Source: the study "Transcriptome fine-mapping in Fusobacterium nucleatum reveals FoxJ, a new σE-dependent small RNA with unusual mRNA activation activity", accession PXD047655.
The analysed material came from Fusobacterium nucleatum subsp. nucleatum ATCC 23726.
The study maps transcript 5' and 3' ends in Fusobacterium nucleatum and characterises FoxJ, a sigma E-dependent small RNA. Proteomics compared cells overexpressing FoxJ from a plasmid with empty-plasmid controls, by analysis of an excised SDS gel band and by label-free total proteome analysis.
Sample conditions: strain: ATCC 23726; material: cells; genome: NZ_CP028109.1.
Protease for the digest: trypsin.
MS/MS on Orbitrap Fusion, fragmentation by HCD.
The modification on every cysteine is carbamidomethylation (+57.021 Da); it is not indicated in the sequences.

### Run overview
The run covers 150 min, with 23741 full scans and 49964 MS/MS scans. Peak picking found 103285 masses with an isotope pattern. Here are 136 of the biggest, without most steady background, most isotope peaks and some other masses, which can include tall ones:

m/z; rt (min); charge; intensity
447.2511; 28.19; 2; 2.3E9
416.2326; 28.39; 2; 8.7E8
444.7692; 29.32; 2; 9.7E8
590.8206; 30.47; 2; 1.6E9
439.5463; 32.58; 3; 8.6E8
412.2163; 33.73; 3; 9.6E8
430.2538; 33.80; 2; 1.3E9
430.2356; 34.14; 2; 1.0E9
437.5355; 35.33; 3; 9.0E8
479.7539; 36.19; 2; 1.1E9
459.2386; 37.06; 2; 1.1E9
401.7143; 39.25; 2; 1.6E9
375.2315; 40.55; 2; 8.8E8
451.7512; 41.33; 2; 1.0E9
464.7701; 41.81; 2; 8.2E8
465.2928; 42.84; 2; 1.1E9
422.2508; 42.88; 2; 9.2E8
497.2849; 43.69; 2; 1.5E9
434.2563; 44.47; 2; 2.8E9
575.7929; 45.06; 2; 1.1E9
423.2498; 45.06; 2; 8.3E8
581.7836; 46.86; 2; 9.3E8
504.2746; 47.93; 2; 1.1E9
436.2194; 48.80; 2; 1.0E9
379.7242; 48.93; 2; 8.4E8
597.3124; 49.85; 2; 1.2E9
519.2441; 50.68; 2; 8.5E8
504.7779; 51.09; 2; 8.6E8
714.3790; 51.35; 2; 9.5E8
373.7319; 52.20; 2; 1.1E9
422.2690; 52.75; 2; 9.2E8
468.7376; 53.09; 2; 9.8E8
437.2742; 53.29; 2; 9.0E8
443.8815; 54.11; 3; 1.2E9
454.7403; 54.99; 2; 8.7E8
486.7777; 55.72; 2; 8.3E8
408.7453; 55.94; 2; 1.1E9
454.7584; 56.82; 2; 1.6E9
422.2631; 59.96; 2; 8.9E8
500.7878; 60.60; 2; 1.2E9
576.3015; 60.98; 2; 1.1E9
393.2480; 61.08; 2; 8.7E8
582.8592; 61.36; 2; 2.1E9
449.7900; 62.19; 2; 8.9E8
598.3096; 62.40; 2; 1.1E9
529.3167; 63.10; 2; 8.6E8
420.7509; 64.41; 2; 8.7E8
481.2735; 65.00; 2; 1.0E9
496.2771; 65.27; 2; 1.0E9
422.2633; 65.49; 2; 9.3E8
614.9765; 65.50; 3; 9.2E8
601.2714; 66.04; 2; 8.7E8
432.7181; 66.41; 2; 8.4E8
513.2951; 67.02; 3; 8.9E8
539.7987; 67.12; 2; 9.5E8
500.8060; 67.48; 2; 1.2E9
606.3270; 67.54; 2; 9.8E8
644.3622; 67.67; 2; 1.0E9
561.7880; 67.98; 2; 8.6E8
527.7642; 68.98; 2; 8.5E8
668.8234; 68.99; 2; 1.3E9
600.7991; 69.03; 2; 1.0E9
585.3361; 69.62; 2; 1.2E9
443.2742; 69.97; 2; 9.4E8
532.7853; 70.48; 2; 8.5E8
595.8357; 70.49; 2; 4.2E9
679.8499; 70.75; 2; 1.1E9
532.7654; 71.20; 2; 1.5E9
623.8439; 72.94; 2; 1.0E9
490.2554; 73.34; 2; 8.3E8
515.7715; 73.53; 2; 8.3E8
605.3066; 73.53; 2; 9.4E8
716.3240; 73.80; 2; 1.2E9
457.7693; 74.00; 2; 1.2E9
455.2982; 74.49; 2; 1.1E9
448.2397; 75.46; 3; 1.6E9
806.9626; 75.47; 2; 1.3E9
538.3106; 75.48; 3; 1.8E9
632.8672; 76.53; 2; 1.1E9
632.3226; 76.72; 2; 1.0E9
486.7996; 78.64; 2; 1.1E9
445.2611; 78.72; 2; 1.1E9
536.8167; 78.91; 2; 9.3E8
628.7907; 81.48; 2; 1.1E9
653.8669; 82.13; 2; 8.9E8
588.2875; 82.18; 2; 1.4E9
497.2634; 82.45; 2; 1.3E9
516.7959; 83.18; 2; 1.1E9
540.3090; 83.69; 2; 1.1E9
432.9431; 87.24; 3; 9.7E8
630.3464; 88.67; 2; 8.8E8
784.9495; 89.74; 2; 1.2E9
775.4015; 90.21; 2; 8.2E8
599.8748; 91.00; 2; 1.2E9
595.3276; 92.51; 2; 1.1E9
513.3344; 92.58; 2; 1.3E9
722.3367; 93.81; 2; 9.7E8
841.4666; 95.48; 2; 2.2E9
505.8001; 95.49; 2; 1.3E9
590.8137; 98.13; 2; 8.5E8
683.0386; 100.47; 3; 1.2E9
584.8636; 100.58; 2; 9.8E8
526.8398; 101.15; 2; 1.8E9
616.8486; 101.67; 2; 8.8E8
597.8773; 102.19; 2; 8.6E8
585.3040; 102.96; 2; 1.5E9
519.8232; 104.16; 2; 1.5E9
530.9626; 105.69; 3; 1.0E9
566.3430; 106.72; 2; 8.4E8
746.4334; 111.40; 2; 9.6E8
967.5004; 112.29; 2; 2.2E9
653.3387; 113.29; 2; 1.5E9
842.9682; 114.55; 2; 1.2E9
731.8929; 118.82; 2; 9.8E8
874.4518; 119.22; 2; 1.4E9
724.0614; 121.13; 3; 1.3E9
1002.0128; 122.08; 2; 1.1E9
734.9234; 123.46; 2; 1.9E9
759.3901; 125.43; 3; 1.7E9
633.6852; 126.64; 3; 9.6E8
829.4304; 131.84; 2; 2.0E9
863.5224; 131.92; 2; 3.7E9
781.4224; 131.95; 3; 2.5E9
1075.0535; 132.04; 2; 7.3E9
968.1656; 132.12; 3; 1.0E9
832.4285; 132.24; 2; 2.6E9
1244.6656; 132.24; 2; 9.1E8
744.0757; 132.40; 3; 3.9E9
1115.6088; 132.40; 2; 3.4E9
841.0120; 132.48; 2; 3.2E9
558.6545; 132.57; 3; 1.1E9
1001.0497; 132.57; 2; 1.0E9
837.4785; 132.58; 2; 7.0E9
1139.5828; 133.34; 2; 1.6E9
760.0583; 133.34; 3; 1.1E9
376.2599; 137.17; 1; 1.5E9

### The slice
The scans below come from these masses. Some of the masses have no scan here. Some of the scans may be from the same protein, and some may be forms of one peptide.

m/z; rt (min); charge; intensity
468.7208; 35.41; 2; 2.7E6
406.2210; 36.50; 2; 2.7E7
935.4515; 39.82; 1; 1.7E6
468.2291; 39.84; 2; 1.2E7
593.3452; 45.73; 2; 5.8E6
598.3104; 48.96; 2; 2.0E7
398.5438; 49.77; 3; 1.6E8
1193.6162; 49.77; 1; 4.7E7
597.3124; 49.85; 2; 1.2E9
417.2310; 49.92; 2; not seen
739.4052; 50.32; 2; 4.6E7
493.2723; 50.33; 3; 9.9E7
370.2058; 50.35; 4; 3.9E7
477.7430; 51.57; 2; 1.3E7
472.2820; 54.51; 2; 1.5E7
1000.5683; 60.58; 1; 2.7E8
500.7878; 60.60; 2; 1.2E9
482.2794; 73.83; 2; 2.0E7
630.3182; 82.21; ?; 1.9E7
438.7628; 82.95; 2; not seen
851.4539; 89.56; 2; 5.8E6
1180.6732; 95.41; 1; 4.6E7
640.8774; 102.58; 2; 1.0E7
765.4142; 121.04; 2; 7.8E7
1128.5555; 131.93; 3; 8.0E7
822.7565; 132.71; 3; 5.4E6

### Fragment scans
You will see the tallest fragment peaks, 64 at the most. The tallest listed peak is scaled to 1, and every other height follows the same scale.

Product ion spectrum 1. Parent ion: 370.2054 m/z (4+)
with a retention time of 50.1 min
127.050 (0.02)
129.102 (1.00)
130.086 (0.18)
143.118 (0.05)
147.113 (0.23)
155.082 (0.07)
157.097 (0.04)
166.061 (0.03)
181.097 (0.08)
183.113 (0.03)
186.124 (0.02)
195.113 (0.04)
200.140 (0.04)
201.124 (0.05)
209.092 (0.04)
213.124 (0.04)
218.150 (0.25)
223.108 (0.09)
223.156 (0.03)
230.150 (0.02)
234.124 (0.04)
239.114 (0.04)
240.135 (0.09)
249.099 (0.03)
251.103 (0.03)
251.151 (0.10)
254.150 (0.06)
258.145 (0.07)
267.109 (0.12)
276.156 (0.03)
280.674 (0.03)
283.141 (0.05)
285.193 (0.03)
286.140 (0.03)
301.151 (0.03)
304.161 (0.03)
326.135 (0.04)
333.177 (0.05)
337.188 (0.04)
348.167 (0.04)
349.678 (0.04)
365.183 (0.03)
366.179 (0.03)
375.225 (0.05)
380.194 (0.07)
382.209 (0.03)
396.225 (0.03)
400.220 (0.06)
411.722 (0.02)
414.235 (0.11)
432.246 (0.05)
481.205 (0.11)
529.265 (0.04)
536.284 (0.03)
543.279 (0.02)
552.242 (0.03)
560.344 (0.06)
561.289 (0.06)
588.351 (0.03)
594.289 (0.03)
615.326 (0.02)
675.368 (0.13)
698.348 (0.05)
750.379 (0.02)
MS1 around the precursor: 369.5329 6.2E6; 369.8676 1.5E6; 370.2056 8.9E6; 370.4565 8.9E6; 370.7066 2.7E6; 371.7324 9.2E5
Fragment annotation: y1 = 147.113, y2 = 218.150, y3 = 333.177, y4 = 432.246, y5 = 561.289, y6 = 698.348, y6++ = 349.678, b2 = 157.097, b3 = 285.193, b4 = 414.235, y1-NH3 = 130.086, y2-H2O = 200.140, y2-NH3 = 201.124, y5-H2O = 543.279, b4-H2O = 396.225, a2 = 129.102, int(PG) = 155.082, int(LH-CO) = 223.156, int(KE-CO) = 230.150, int(HE-CO) = 239.114, int(KE-H2O) = 240.135, int(HE-H2O) = 249.099, int(LH) = 251.151, int(PGV) = 254.150, int(KE) = 258.145, int(HE) = 267.109, int(VDA) = 286.140, int(HEV-H2O) = 348.167, int(HEV) = 366.179, int(LHE) = 380.194, int(HEVD) = 481.205
Match: GVKEPGVLHEVDAK, probability 99%

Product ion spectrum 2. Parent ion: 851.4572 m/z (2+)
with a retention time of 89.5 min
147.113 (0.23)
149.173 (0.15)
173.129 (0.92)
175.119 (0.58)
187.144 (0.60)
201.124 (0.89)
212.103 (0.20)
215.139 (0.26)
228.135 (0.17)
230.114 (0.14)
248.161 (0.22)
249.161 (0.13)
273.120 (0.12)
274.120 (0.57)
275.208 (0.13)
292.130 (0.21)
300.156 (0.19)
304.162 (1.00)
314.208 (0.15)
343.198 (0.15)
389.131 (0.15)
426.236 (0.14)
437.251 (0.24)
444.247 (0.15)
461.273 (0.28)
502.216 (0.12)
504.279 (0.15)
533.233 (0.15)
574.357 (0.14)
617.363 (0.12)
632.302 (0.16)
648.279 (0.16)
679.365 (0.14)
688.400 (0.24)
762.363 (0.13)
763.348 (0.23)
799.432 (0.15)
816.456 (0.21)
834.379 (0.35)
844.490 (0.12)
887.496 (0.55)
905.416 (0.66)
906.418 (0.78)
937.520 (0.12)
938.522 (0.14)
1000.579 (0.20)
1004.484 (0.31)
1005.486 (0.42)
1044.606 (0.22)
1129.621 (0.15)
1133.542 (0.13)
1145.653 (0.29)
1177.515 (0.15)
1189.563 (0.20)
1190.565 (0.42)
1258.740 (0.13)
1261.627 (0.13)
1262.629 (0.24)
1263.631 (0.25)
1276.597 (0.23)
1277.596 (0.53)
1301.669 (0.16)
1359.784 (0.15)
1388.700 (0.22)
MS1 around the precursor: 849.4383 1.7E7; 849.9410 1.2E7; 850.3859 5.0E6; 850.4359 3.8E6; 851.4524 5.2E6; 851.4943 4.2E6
Fragment annotation: y1 = 147.113, y2 = 248.161, y4 = 461.273, y5 = 574.357, y6 = 688.400, y7 = 816.456, y8 = 887.496, y8++ = 444.247, y9 = 1000.579, y10 = 1129.621, y12 = 1301.669, y13 = 1388.700, b2 = 201.124, b3 = 314.208, y7-NH3 = 799.432, a2 = 173.129, int(SGDE) = 389.131
Match: SLLSGDEIAQNLNVTK, probability 99%
Likely co-fragmented peptide: GSFMSGQVAAMVNDER [z=2] - y1 = 175.119, b3 = 292.130, y2 = 304.162, y4 = 533.233, y5 = 632.302, y7 = 834.379, y8 = 905.416, y9 = 1004.484, y11 = 1189.563, y12 = 1276.597

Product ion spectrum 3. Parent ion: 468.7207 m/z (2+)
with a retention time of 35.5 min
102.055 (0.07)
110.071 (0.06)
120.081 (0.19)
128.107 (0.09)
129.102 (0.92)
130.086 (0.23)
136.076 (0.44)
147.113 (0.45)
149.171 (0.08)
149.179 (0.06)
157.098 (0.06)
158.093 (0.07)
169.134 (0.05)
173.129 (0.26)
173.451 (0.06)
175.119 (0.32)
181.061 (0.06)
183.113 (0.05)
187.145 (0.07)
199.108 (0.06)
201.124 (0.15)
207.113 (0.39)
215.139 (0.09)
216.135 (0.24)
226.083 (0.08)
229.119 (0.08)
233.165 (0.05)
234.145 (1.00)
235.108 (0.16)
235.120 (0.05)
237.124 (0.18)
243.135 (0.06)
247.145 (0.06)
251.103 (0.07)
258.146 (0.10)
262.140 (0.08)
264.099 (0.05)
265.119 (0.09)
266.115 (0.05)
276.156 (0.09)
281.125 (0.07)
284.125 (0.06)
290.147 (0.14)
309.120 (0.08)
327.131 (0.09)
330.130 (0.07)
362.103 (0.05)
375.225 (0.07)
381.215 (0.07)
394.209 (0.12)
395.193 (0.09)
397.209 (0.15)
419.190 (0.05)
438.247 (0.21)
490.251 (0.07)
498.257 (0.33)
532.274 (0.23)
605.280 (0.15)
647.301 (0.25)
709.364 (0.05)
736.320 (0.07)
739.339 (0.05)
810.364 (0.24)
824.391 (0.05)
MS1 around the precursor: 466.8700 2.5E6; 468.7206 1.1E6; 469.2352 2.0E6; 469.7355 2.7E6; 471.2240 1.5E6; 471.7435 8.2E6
Fragment annotation: y1 = 147.113, y2 = 276.156, y3 = 375.225, y4 = 490.251, y5 = 605.280, y6 = 736.320, y7++ = 419.190, b2 = 201.124, y1-H2O = 129.102, y1-NH3 = 130.086, y2-H2O = 258.146, b2-H2O = 183.113, a2 = 173.129, immonium E = 102.055
Match: VTMN[+0.9840]DVEK, probability 99%

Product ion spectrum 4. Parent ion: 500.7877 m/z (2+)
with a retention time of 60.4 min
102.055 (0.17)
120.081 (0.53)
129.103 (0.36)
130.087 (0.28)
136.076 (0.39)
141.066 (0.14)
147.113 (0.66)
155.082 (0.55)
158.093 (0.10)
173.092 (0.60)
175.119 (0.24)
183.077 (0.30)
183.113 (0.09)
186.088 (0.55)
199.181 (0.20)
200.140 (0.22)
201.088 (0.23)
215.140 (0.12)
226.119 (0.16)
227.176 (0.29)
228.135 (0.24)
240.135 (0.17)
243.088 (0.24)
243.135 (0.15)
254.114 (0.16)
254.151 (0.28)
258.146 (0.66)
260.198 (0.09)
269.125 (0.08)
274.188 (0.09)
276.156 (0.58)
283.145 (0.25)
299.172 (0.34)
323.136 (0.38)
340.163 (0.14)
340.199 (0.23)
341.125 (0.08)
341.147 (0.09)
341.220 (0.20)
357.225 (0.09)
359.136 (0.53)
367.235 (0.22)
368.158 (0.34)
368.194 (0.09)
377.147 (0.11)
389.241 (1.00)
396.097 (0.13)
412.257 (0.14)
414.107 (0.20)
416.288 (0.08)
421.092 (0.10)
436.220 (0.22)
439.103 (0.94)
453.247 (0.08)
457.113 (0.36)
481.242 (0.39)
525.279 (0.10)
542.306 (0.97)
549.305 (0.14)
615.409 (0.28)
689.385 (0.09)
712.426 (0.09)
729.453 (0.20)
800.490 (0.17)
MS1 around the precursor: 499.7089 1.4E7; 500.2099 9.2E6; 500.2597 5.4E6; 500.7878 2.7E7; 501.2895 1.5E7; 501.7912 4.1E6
Fragment annotation: y1 = 147.113, y2 = 276.156, y3 = 389.241, y5 = 615.409, y6 = 729.453, y7 = 800.490, b2 = 201.088, y1-H2O = 129.103, y1-NH3 = 130.087, y2-H2O = 258.146, y6-NH3 = 712.426, b2-H2O = 183.077, b3-H2O = 254.114, b4-H2O = 368.158, b5-H2O = 481.242, a1 = 102.055, a2 = 173.092, int(ANI) = 299.172, int(NII) = 341.220, int(ANII) = 412.257
Match: EAANIILEK, probability 99%

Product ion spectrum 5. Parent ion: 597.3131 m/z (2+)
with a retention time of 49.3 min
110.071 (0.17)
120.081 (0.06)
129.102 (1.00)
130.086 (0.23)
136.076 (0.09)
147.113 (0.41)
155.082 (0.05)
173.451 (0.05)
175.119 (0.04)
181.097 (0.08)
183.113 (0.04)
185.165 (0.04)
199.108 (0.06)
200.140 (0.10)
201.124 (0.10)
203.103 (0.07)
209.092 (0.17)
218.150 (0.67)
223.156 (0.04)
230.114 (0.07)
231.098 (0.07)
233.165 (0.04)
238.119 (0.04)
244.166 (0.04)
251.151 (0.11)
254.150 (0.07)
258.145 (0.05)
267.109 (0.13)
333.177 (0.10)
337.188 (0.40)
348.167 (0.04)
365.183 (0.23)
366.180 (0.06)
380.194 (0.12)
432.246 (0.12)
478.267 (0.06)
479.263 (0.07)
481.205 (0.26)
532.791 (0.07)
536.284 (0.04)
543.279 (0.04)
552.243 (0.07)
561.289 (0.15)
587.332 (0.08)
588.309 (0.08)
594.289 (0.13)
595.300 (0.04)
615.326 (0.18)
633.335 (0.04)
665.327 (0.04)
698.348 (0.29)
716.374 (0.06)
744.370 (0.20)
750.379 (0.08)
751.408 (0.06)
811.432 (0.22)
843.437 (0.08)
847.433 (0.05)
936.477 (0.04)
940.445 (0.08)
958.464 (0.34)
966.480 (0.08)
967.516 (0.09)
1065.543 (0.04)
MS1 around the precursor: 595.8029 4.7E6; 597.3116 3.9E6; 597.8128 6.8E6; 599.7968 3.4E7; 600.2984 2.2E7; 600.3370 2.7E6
Against scan 1, this peptide measures about 284.18 Da lighter. Shared peaks include that scan's y1, y2, y3, y4, y5 and y6.
Fragment annotation: y1 = 147.113, y2 = 218.150, y3 = 333.177, y4 = 432.246, y5 = 561.289, y6 = 698.348, y7 = 811.432, y9 = 967.516, y10++ = 532.791, b6 = 633.335, y1-H2O = 129.102, y1-NH3 = 130.086, y2-H2O = 200.140, y2-NH3 = 201.124, y5-H2O = 543.279, b2-H2O = 209.092, b4-H2O = 365.183, b5-H2O = 478.267, b6-H2O = 615.326, b7-H2O = 744.370, b8-H2O = 843.437, b9-H2O = 958.464, a2 = 199.108, precursor-H2O++ = 588.309, int(PG) = 155.082, int(LH-CO) = 223.156, int(LH) = 251.151, int(PGV) = 254.150, int(HE) = 267.109, int(HEV-H2O) = 348.167, int(HEV) = 366.180, int(LHE) = 380.194, int(VLHE) = 479.263, int(HEVD) = 481.205, immonium H = 110.071
Match: EPGVLHEVDAK, probability 99%

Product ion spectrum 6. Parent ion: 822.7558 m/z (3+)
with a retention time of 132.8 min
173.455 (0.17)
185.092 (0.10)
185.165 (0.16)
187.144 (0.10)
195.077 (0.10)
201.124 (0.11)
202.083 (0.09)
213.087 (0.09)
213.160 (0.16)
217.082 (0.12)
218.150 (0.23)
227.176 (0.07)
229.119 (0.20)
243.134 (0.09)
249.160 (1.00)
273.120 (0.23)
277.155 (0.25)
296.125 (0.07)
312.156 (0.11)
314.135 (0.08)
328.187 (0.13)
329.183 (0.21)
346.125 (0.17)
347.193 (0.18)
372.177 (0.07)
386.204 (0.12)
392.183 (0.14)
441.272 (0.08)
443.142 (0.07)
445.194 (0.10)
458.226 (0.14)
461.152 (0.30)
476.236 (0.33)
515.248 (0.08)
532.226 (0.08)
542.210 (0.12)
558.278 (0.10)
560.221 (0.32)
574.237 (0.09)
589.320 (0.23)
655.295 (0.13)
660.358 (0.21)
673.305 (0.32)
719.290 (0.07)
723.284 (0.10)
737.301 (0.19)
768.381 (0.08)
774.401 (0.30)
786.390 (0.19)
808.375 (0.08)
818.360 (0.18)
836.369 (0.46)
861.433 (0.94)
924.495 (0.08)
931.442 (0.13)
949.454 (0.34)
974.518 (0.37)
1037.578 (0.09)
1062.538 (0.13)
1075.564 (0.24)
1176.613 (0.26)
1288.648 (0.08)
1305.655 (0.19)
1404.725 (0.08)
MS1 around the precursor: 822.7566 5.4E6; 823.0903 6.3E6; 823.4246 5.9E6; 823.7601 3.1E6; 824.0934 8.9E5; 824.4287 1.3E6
Fragment annotation: y2 = 218.150, y3 = 347.193, y4 = 476.236, y5 = 589.320, y6 = 660.358, y7 = 774.401, y8 = 861.433, y9 = 974.518, y10 = 1075.564, y11 = 1176.613, y12 = 1305.655, y13 = 1404.725, b2 = 277.155, b3 = 392.183, b6 = 737.301, b7 = 836.369, b8 = 949.454, b9 = 1062.538, y2-NH3 = 201.124, y3-H2O = 329.183, y4-H2O = 458.226, b6-H2O = 719.290, b7-H2O = 818.360, b8-H2O = 931.442, a2 = 249.160, a7 = 808.375, int(VI-CO) = 185.165, int(SN) = 202.083, int(VI) = 213.160, int(DT) = 217.082, int(IL) = 227.176, int(ID) = 229.119, int(LE) = 243.134, int(SNA) = 273.120, int(DVI) = 328.187, int(DTE) = 346.125, int(LEE) = 372.177, int(ISNA) = 386.204, int(DVIL) = 441.272, int(TEDV) = 445.194, int(DTED) = 461.152
Match: YIDTEDVILVETTISNALEEAK, probability 99%

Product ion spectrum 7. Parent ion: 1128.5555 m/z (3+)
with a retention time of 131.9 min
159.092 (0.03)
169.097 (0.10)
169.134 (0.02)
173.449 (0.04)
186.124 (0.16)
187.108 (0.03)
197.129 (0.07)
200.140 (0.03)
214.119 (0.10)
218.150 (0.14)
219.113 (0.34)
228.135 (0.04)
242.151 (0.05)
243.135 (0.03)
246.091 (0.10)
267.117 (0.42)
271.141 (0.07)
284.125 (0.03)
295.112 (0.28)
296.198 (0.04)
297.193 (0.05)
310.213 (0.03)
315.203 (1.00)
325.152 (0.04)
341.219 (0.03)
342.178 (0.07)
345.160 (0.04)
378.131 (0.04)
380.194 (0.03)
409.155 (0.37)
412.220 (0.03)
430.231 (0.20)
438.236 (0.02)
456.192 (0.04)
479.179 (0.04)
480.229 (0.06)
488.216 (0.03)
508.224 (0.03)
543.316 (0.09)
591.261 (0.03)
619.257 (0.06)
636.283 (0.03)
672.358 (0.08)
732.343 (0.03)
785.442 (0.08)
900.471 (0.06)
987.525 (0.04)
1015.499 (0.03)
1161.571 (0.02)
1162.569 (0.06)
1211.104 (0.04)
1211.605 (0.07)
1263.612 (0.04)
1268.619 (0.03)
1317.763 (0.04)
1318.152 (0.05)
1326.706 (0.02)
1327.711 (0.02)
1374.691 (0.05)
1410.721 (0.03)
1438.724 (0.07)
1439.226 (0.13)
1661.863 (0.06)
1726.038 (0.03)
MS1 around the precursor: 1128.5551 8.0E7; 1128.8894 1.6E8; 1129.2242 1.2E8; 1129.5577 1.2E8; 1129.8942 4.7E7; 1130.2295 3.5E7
Fragment annotation: y2 = 218.150, y3 = 315.203, y4 = 430.231, y5 = 543.316, y6 = 672.358, y7 = 785.442, y8 = 900.471, y9 = 1015.499, y10 = 1162.569, y11 = 1263.612, y19++ = 1161.571, y20++ = 1211.104, y21++ = 1268.619, y22++ = 1318.152, y23++ = 1374.691, y25++ = 1438.724, b2 = 295.112, b3 = 409.155, b4 = 508.224, b6 = 636.283, y2-H2O = 200.140, y3-H2O = 297.193, y4-H2O = 412.220, b6-NH3 = 619.257, b7-NH3 = 732.343, a2 = 267.117, a4 = 480.229, int(PA) = 169.097, int(NV-CO) = 186.124, int(NV) = 214.119, int(VGA) = 228.135, int(GAI) = 242.151, int(IE) = 243.135, int(MN) = 246.091, int(NVG) = 271.141, int(DPA) = 284.125, int(VGAI) = 341.219, int(NVGA) = 342.178, int(MNV) = 345.160, int(FDD) = 378.131, int(TFDD) = 479.179, immonium W = 159.092, y20++ iso1 = 1211.605, y25++ iso1 = 1439.226
Match: YMNVGAIVDVFERPIETWTFDDIEIDPAK, probability 99%

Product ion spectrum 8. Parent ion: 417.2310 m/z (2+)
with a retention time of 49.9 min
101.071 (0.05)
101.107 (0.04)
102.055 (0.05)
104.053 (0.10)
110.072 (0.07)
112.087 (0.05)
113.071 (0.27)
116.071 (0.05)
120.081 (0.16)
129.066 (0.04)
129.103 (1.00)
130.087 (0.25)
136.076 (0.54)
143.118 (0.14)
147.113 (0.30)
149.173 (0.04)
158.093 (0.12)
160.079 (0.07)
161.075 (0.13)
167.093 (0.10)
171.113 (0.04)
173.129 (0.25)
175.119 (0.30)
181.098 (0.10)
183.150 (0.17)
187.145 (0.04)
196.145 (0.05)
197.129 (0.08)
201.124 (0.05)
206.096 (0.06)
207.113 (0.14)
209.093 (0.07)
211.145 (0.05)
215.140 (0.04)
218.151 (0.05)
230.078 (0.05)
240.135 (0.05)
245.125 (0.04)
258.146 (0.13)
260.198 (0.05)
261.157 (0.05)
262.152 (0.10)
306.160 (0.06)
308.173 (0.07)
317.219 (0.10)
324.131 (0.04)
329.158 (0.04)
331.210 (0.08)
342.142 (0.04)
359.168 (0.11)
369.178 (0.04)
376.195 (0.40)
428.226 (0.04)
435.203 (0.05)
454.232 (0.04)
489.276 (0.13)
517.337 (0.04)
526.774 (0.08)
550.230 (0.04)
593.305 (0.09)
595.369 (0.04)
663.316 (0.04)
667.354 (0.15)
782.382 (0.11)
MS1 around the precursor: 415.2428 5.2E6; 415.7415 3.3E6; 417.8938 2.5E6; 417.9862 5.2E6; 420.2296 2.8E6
Fragment annotation: -
Match: unassigned

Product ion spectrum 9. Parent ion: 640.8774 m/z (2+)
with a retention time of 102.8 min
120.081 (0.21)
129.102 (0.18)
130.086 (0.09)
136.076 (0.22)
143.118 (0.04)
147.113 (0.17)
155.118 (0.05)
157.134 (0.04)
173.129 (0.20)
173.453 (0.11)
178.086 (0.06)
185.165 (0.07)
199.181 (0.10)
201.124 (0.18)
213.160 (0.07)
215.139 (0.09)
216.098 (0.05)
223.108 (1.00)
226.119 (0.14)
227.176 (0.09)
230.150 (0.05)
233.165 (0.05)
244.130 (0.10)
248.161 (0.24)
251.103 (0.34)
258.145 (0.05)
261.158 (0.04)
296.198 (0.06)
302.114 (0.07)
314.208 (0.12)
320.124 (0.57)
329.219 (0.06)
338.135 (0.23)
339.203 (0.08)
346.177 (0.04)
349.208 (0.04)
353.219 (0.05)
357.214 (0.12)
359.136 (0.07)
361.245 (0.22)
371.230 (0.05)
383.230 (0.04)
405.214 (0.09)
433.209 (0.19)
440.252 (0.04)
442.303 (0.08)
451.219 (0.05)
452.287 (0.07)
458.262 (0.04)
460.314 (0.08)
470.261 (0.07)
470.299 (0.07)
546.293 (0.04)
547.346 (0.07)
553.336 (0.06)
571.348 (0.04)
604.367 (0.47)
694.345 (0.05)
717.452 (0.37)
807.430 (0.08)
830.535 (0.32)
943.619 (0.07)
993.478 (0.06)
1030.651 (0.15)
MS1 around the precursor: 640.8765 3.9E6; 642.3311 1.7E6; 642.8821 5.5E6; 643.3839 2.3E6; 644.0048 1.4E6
Fragment annotation: y1 = 147.113, y2 = 248.161, y3 = 361.245, y4 = 460.314, y5 = 547.346, y6 = 604.367, y7 = 717.452, y8 = 830.535, y9 = 943.619, y10 = 1030.651, b2 = 251.103, b3 = 338.135, b4 = 451.219, y1-H2O = 129.102, y1-NH3 = 130.086, y2-H2O = 230.150, y4-H2O = 442.303, b3-H2O = 320.124, b4-H2O = 433.209, b5-H2O = 546.293, a2 = 223.108, int(SI-CO) = 173.129, int(VL-CO) = 185.165, int(IL-CO) = 199.181, int(SI) = 201.124, int(VL) = 213.160, int(LT) = 215.139, int(GSV-H2O) = 226.119, int(IL) = 227.176, int(GSV) = 244.130, int(IGS) = 258.145, int(SIL-H2O) = 296.198, int(SIL) = 314.208, int(IGSV) = 357.214, int(LIGS) = 371.230, immonium Y = 136.076
Match: SYSILIGSVLTK, probability 99%

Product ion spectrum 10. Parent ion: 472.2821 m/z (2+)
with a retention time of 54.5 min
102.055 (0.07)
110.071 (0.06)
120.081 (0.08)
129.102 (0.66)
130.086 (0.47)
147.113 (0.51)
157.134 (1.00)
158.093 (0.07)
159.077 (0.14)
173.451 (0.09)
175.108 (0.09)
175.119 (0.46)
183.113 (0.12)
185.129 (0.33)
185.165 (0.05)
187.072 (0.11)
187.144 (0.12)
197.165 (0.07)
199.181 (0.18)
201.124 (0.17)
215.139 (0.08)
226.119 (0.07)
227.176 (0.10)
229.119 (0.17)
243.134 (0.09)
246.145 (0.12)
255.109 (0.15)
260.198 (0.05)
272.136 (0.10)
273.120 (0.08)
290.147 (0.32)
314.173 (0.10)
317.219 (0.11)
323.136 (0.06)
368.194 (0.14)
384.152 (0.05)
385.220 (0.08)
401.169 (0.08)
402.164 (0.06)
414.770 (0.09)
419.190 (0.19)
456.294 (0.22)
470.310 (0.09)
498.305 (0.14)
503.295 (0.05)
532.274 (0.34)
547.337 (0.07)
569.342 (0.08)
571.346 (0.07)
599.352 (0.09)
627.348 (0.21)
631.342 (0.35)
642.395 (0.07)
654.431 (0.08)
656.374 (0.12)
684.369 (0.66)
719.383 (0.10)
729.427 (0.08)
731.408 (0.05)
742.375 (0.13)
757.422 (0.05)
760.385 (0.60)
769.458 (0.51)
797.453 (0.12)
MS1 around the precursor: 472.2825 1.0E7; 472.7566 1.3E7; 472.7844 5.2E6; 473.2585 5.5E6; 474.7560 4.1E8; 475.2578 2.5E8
Fragment annotation: y1 = 147.113, y2 = 260.198, y3 = 317.219, y7++ = 414.770, b2 = 272.136, b3 = 385.220, b4 = 498.305, b5 = 627.348, b6 = 684.369, b7 = 797.453, y1-H2O = 129.102, y1-NH3 = 130.086, b2-NH3 = 255.109, b3-NH3 = 368.194, a4 = 470.310, a5 = 599.352, a6 = 656.374, a7 = 769.458, immonium E = 102.055
Match: DRLIEGLK, probability 99%
Likely co-fragmented peptide: AIEVIEDR [z=2] - y1 = 175.119, b2 = 185.129, y2 = 290.147, b3 = 314.173, y3 = 419.190, y4 = 532.274, y5 = 631.342, y6 = 760.385

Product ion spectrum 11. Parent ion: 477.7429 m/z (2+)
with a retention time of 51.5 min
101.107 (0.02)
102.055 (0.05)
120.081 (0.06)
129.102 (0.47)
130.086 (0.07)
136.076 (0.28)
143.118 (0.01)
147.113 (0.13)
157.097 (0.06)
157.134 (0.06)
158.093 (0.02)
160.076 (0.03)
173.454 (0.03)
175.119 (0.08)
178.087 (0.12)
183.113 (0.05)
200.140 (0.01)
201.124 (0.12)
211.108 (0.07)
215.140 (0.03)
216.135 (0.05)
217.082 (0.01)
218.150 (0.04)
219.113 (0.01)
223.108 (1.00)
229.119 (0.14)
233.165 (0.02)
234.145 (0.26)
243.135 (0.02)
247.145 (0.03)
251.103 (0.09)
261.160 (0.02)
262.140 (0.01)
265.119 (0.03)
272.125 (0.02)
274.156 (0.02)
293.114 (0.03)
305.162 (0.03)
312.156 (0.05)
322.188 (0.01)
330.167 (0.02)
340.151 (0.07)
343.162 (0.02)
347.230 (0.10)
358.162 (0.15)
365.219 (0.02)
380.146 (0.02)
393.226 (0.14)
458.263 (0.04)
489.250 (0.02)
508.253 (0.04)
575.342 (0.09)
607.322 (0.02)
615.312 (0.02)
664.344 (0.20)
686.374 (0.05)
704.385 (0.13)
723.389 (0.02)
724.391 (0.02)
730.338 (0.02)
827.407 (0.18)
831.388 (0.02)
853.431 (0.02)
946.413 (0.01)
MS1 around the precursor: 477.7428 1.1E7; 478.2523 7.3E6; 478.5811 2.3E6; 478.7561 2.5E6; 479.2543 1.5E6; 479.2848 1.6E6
Fragment annotation: y1 = 147.113, y2 = 234.145, y3 = 347.230, y5 = 575.342, y6 = 704.385, b2 = 251.103, b3 = 380.146, y1-H2O = 129.102, y1-NH3 = 130.086, y2-H2O = 216.135, y4-H2O = 458.263, y6-H2O = 686.374, a2 = 223.108, int(IS-H2O) = 183.113, int(IS) = 201.124, int(EV-H2O) = 211.108, int(EI-CO) = 215.140, int(EV) = 229.119, int(EI) = 243.135, int(YE-CO) = 265.119, int(YE) = 293.114, int(EIS-H2O) = 312.156, int(EIS) = 330.167, int(EVE-H2O) = 340.151, int(EVE) = 358.162, immonium K = 101.107, immonium E = 102.055, immonium Y = 136.076
Match: SYEVEISK, probability 99%
Likely co-fragmented peptide: KYGVDAFR [z=2] - y1 = 175.119, y2 = 322.188, y3 = 393.226, y4 = 508.253, y5 = 607.322, y6 = 664.344, y7 = 827.407

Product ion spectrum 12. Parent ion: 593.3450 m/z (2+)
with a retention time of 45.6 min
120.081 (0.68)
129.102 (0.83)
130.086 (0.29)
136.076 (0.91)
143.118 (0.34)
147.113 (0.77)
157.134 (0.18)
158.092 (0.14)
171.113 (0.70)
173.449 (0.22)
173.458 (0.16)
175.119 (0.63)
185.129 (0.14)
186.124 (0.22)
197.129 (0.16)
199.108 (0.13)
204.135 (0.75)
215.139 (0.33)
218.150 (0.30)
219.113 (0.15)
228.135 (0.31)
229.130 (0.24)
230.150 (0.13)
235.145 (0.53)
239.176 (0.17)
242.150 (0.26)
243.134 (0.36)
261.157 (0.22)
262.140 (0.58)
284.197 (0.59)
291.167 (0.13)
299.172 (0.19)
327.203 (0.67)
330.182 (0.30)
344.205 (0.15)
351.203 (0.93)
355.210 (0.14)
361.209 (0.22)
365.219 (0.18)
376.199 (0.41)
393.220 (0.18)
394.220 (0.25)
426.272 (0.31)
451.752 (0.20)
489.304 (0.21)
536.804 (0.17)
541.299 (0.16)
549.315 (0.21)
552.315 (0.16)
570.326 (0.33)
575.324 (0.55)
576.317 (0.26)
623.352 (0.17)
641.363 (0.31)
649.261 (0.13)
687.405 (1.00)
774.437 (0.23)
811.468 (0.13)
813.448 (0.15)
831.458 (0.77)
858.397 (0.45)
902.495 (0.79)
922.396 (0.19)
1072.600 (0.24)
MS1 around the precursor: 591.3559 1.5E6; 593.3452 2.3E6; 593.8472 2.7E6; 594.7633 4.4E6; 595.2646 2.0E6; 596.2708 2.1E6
Fragment annotation: y1 = 147.113, y2 = 262.140, y3 = 361.209, y4 = 489.304, y6 = 687.405, y6++ = 344.205, y7 = 774.437, y8 = 831.458, y9 = 902.495, y9++ = 451.752, y11 = 1072.600, y11++ = 536.804, b2 = 171.113, b3 = 284.197, y1-H2O = 129.102, y1-NH3 = 130.086, y8-H2O = 813.448, a2 = 143.118, int(GLA) = 242.150, int(GLAG) = 299.172, int(PTK) = 327.203, int(PTKV) = 426.272, int(PTKVN[+0.9840]) = 541.299
Match: IGLAGSPTKVN[+0.9840]K, probability 98%

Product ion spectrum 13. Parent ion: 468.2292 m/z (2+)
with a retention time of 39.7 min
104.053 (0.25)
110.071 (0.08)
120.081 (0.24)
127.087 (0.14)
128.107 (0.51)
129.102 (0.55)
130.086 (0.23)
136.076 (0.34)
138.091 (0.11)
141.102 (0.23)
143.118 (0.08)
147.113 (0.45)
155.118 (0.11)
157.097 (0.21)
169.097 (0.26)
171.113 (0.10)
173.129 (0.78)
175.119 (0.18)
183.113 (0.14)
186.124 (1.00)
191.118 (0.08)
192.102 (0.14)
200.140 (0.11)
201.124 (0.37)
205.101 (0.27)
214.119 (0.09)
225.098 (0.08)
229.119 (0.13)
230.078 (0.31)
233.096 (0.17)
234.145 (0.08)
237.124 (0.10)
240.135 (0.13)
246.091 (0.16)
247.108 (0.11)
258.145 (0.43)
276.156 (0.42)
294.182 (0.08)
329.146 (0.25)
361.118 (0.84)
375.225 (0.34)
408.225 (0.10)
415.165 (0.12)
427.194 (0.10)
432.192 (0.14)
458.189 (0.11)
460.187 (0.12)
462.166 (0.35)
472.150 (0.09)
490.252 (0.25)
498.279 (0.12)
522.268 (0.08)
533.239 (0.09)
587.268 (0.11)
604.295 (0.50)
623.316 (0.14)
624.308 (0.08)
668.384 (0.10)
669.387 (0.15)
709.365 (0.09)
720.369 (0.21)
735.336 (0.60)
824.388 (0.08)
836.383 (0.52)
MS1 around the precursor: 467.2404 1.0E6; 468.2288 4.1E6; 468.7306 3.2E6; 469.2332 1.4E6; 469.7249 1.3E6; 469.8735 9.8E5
Compared with scan 3, the neutral mass is about 0.98 Da lighter. Shared peaks include scan 3's b2, y1, y2, y3 and y4. Moved by the same mass: that scan's y5 to 604.295, y6 to 735.336.
Fragment annotation: y1 = 147.113, y2 = 276.156, y3 = 375.225, y4 = 490.252, y5 = 604.295, y6 = 735.336, y7 = 836.383, b2 = 201.124, y1-H2O = 129.102, y1-NH3 = 130.086, y2-H2O = 258.145, y5-NH3 = 587.268, b2-H2O = 183.113, a2 = 173.129, int(NDV) = 329.146, int(MND) = 361.118, int(NDVE) = 458.189, int(MNDV) = 460.187, int(TMND) = 462.166, immonium M = 104.053
Match: VTMNDVEK, probability 99%

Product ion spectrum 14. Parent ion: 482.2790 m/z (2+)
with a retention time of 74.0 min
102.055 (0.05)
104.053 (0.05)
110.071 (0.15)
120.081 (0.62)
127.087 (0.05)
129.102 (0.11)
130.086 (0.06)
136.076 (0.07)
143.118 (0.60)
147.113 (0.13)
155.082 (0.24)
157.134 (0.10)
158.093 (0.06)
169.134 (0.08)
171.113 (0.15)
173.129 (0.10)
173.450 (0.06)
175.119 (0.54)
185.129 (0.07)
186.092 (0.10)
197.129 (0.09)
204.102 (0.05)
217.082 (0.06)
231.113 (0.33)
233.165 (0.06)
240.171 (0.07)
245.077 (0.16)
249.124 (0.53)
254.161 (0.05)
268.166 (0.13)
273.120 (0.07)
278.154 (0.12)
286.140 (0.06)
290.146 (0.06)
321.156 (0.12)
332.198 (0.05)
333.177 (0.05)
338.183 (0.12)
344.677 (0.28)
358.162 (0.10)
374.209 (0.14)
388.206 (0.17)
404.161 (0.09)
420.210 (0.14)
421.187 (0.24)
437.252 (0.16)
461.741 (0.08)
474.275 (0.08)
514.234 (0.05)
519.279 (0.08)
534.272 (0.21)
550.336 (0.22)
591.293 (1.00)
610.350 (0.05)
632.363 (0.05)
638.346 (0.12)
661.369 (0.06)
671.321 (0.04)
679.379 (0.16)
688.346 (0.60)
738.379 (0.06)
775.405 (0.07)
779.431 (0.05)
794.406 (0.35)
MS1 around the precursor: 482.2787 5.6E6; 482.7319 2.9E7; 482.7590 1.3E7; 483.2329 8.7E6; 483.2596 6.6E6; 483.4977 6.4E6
Fragment annotation: y1 = 147.113, y3 = 333.177, y4 = 420.210, y5 = 519.279, y6 = 632.363, y7 = 779.431, b2 = 185.129, b3 = 332.198, y1-H2O = 129.102, y1-NH3 = 130.086, a2 = 157.134, immonium E = 102.055, immonium F = 120.081
Match: IAFLVSGEK, probability 90%
Likely co-fragmented peptide: GLDELVYR [z=2] - b2 = 171.113, y1 = 175.119, b3 = 286.140, y2 = 338.183, y3 = 437.252, y4 = 550.336, y5 = 679.379, y6 = 794.406

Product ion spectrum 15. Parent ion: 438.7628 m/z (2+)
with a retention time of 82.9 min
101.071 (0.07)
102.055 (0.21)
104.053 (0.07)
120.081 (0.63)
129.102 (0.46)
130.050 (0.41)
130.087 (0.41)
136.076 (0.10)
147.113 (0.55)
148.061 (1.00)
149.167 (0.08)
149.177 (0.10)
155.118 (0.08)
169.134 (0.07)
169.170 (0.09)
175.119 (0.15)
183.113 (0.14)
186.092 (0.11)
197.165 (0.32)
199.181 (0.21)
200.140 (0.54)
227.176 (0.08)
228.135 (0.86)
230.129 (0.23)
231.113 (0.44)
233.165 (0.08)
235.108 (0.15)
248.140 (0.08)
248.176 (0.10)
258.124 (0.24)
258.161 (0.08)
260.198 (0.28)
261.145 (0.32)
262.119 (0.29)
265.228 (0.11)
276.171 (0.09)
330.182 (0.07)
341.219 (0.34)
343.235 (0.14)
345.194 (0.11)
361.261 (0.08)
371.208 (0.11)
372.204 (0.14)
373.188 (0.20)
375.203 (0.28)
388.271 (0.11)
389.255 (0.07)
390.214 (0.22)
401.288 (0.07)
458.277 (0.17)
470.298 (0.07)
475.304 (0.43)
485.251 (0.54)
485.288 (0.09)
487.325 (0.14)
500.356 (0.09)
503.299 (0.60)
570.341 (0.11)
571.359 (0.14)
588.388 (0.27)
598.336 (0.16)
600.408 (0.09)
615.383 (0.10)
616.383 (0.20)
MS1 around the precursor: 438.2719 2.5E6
Fragment annotation: y1 = 148.061, y2 = 261.145, b2 = 276.171, b3 = 390.214, b4 = 503.299, b5 = 616.383, y1-H2O = 130.050, b2-H2O = 258.161, b3-H2O = 372.204, b3-NH3 = 373.188, b4-H2O = 485.288, a2 = 248.176, a4 = 475.304, a5 = 588.388, int(NII) = 341.219, int(FNI) = 375.203, immonium E = 102.055, immonium F = 120.081
Match: KFNIIIE, probability 95%

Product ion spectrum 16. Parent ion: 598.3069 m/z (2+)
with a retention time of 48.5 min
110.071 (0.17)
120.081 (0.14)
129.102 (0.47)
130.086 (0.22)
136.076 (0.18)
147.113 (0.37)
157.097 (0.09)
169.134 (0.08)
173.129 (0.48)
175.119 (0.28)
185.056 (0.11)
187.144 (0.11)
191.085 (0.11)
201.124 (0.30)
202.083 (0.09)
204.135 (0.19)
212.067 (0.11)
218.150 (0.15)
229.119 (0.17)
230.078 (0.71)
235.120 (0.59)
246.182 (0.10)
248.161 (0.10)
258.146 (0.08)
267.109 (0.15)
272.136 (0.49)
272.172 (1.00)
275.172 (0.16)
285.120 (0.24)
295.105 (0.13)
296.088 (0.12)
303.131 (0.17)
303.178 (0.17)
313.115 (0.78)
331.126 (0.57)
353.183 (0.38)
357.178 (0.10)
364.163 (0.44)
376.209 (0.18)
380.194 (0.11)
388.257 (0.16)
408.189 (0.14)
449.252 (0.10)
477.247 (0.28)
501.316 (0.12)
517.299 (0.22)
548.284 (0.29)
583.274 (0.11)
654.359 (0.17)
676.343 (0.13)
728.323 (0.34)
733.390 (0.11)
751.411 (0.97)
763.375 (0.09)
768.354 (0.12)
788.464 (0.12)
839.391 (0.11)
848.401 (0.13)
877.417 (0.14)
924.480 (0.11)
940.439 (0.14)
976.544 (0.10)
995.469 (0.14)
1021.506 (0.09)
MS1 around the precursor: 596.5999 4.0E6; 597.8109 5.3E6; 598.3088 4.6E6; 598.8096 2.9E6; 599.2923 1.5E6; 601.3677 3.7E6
Fragment annotation: y1 = 147.113, y2 = 218.150, y9 = 924.480, b2 = 272.136, b6 = 676.343, b7 = 763.375, b8 = 877.417, y1-H2O = 129.102, y1-NH3 = 130.086, y2-NH3 = 201.124, y10-H2O = 1021.506, immonium F = 120.081
Match: RN[+0.9840]GFSLSNTAK, probability 40%

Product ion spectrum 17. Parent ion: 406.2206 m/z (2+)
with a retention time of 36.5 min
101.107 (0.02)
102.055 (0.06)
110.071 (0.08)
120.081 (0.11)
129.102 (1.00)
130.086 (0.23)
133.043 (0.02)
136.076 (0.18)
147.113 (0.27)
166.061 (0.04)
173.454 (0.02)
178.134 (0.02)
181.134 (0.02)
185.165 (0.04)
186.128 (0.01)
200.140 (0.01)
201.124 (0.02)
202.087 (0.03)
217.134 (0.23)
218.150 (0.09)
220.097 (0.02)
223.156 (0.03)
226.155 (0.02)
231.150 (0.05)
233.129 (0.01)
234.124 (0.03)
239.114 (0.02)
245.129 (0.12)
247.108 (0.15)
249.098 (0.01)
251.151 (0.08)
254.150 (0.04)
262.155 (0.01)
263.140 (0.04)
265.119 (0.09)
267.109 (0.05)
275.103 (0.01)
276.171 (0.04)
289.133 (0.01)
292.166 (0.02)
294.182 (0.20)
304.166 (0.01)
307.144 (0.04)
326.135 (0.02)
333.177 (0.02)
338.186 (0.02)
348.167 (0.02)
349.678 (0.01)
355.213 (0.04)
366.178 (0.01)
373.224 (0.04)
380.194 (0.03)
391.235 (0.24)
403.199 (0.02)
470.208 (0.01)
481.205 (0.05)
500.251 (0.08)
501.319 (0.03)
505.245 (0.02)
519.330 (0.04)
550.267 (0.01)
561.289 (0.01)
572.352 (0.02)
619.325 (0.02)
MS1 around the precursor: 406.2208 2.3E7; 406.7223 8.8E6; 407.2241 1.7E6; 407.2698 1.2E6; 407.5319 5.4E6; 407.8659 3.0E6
Compared with scan 5, this peptide measures about 382.18 Da lighter. Shared peaks include scan 5's y1, y2, y3 and y5. Shifted by that mass: scan 5's b6 to 251.151 (b2 here).
Fragment annotation: y1 = 147.113, y2 = 218.150, y3 = 333.177, y5 = 561.289, y6++ = 349.678, b2 = 251.151, b3 = 380.194, y1-H2O = 129.102, y1-NH3 = 130.086, y2-H2O = 200.140, y2-NH3 = 201.124, a2 = 223.156, int(HEV-H2O) = 348.167, int(HEV) = 366.178, int(HEVD) = 481.205, immonium K = 101.107, immonium E = 102.055, immonium H = 110.071
Match: LHEVDAK, probability 99%

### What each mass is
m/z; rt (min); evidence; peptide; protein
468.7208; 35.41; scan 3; VTMN[+0.9840]DVEK; Transcriptional regulator, Fis family (D5RB21)
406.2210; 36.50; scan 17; LHEVDAK; etfB
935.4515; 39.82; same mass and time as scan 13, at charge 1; VTMNDVEK; Transcriptional regulator, Fis family (D5RB21)
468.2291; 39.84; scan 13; VTMNDVEK; Transcriptional regulator, Fis family (D5RB21)
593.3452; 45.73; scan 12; IGLAGSPTKVN[+0.9840]K; etfB
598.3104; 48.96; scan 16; RN[+0.9840]GFSLSNTAK (only a guess); Transcriptional regulator, Fis family (D5RB21), if the peptide is right
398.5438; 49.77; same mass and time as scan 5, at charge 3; EPGVLHEVDAK; etfB
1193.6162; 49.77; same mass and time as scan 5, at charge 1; EPGVLHEVDAK; etfB
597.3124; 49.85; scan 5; EPGVLHEVDAK; etfB
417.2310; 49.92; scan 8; not assigned; -
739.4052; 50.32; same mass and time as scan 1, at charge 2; GVKEPGVLHEVDAK; etfB
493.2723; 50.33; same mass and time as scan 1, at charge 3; GVKEPGVLHEVDAK; etfB
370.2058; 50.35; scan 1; GVKEPGVLHEVDAK; etfB
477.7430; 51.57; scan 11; SYEVEISK; Transcriptional regulator, Fis family (D5RB21)
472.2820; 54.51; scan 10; DRLIEGLK; Transcriptional regulator, Fis family (D5RB21)
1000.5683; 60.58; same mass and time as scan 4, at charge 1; EAANIILEK; etfB
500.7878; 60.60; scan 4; EAANIILEK; etfB
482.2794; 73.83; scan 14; IAFLVSGEK; Transcriptional regulator, Fis family (D5RB21)
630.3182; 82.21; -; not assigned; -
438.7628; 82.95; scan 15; KFNIIIE; Transcriptional regulator, Fis family (D5RB21)
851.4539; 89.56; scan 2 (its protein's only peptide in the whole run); SLLSGDEIAQNLNVTK; CBS domain protein (D5RDT9) (rests on one peptide)
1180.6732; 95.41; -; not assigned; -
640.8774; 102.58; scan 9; SYSILIGSVLTK; Transcriptional regulator, Fis family (D5RB21)
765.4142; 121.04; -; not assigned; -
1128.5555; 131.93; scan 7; YMNVGAIVDVFERPIETWTFDDIEIDPAK; etfB
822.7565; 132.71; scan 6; YIDTEDVILVETTISNALEEAK; Transcriptional regulator, Fis family (D5RB21)

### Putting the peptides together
- Scans 1, 4, 5, 7, 12 and 17: 6 peptides of Electron transfer flavoprotein domain protein (etfB, D5RDU8). These scans cover residues 188-228 and 233-255 of its 262 residues.
- Scans 3, 6, 9, 10, 11, 13, 14 and 15: 7 peptides of Transcriptional regulator, Fis family (HMPREF0397_0406, D5RB21). These scans cover residues 4-12, 20-41, 138-149, 159-166, 218-233 and 259-265 of its 265 residues. Scan 16 may belong here too.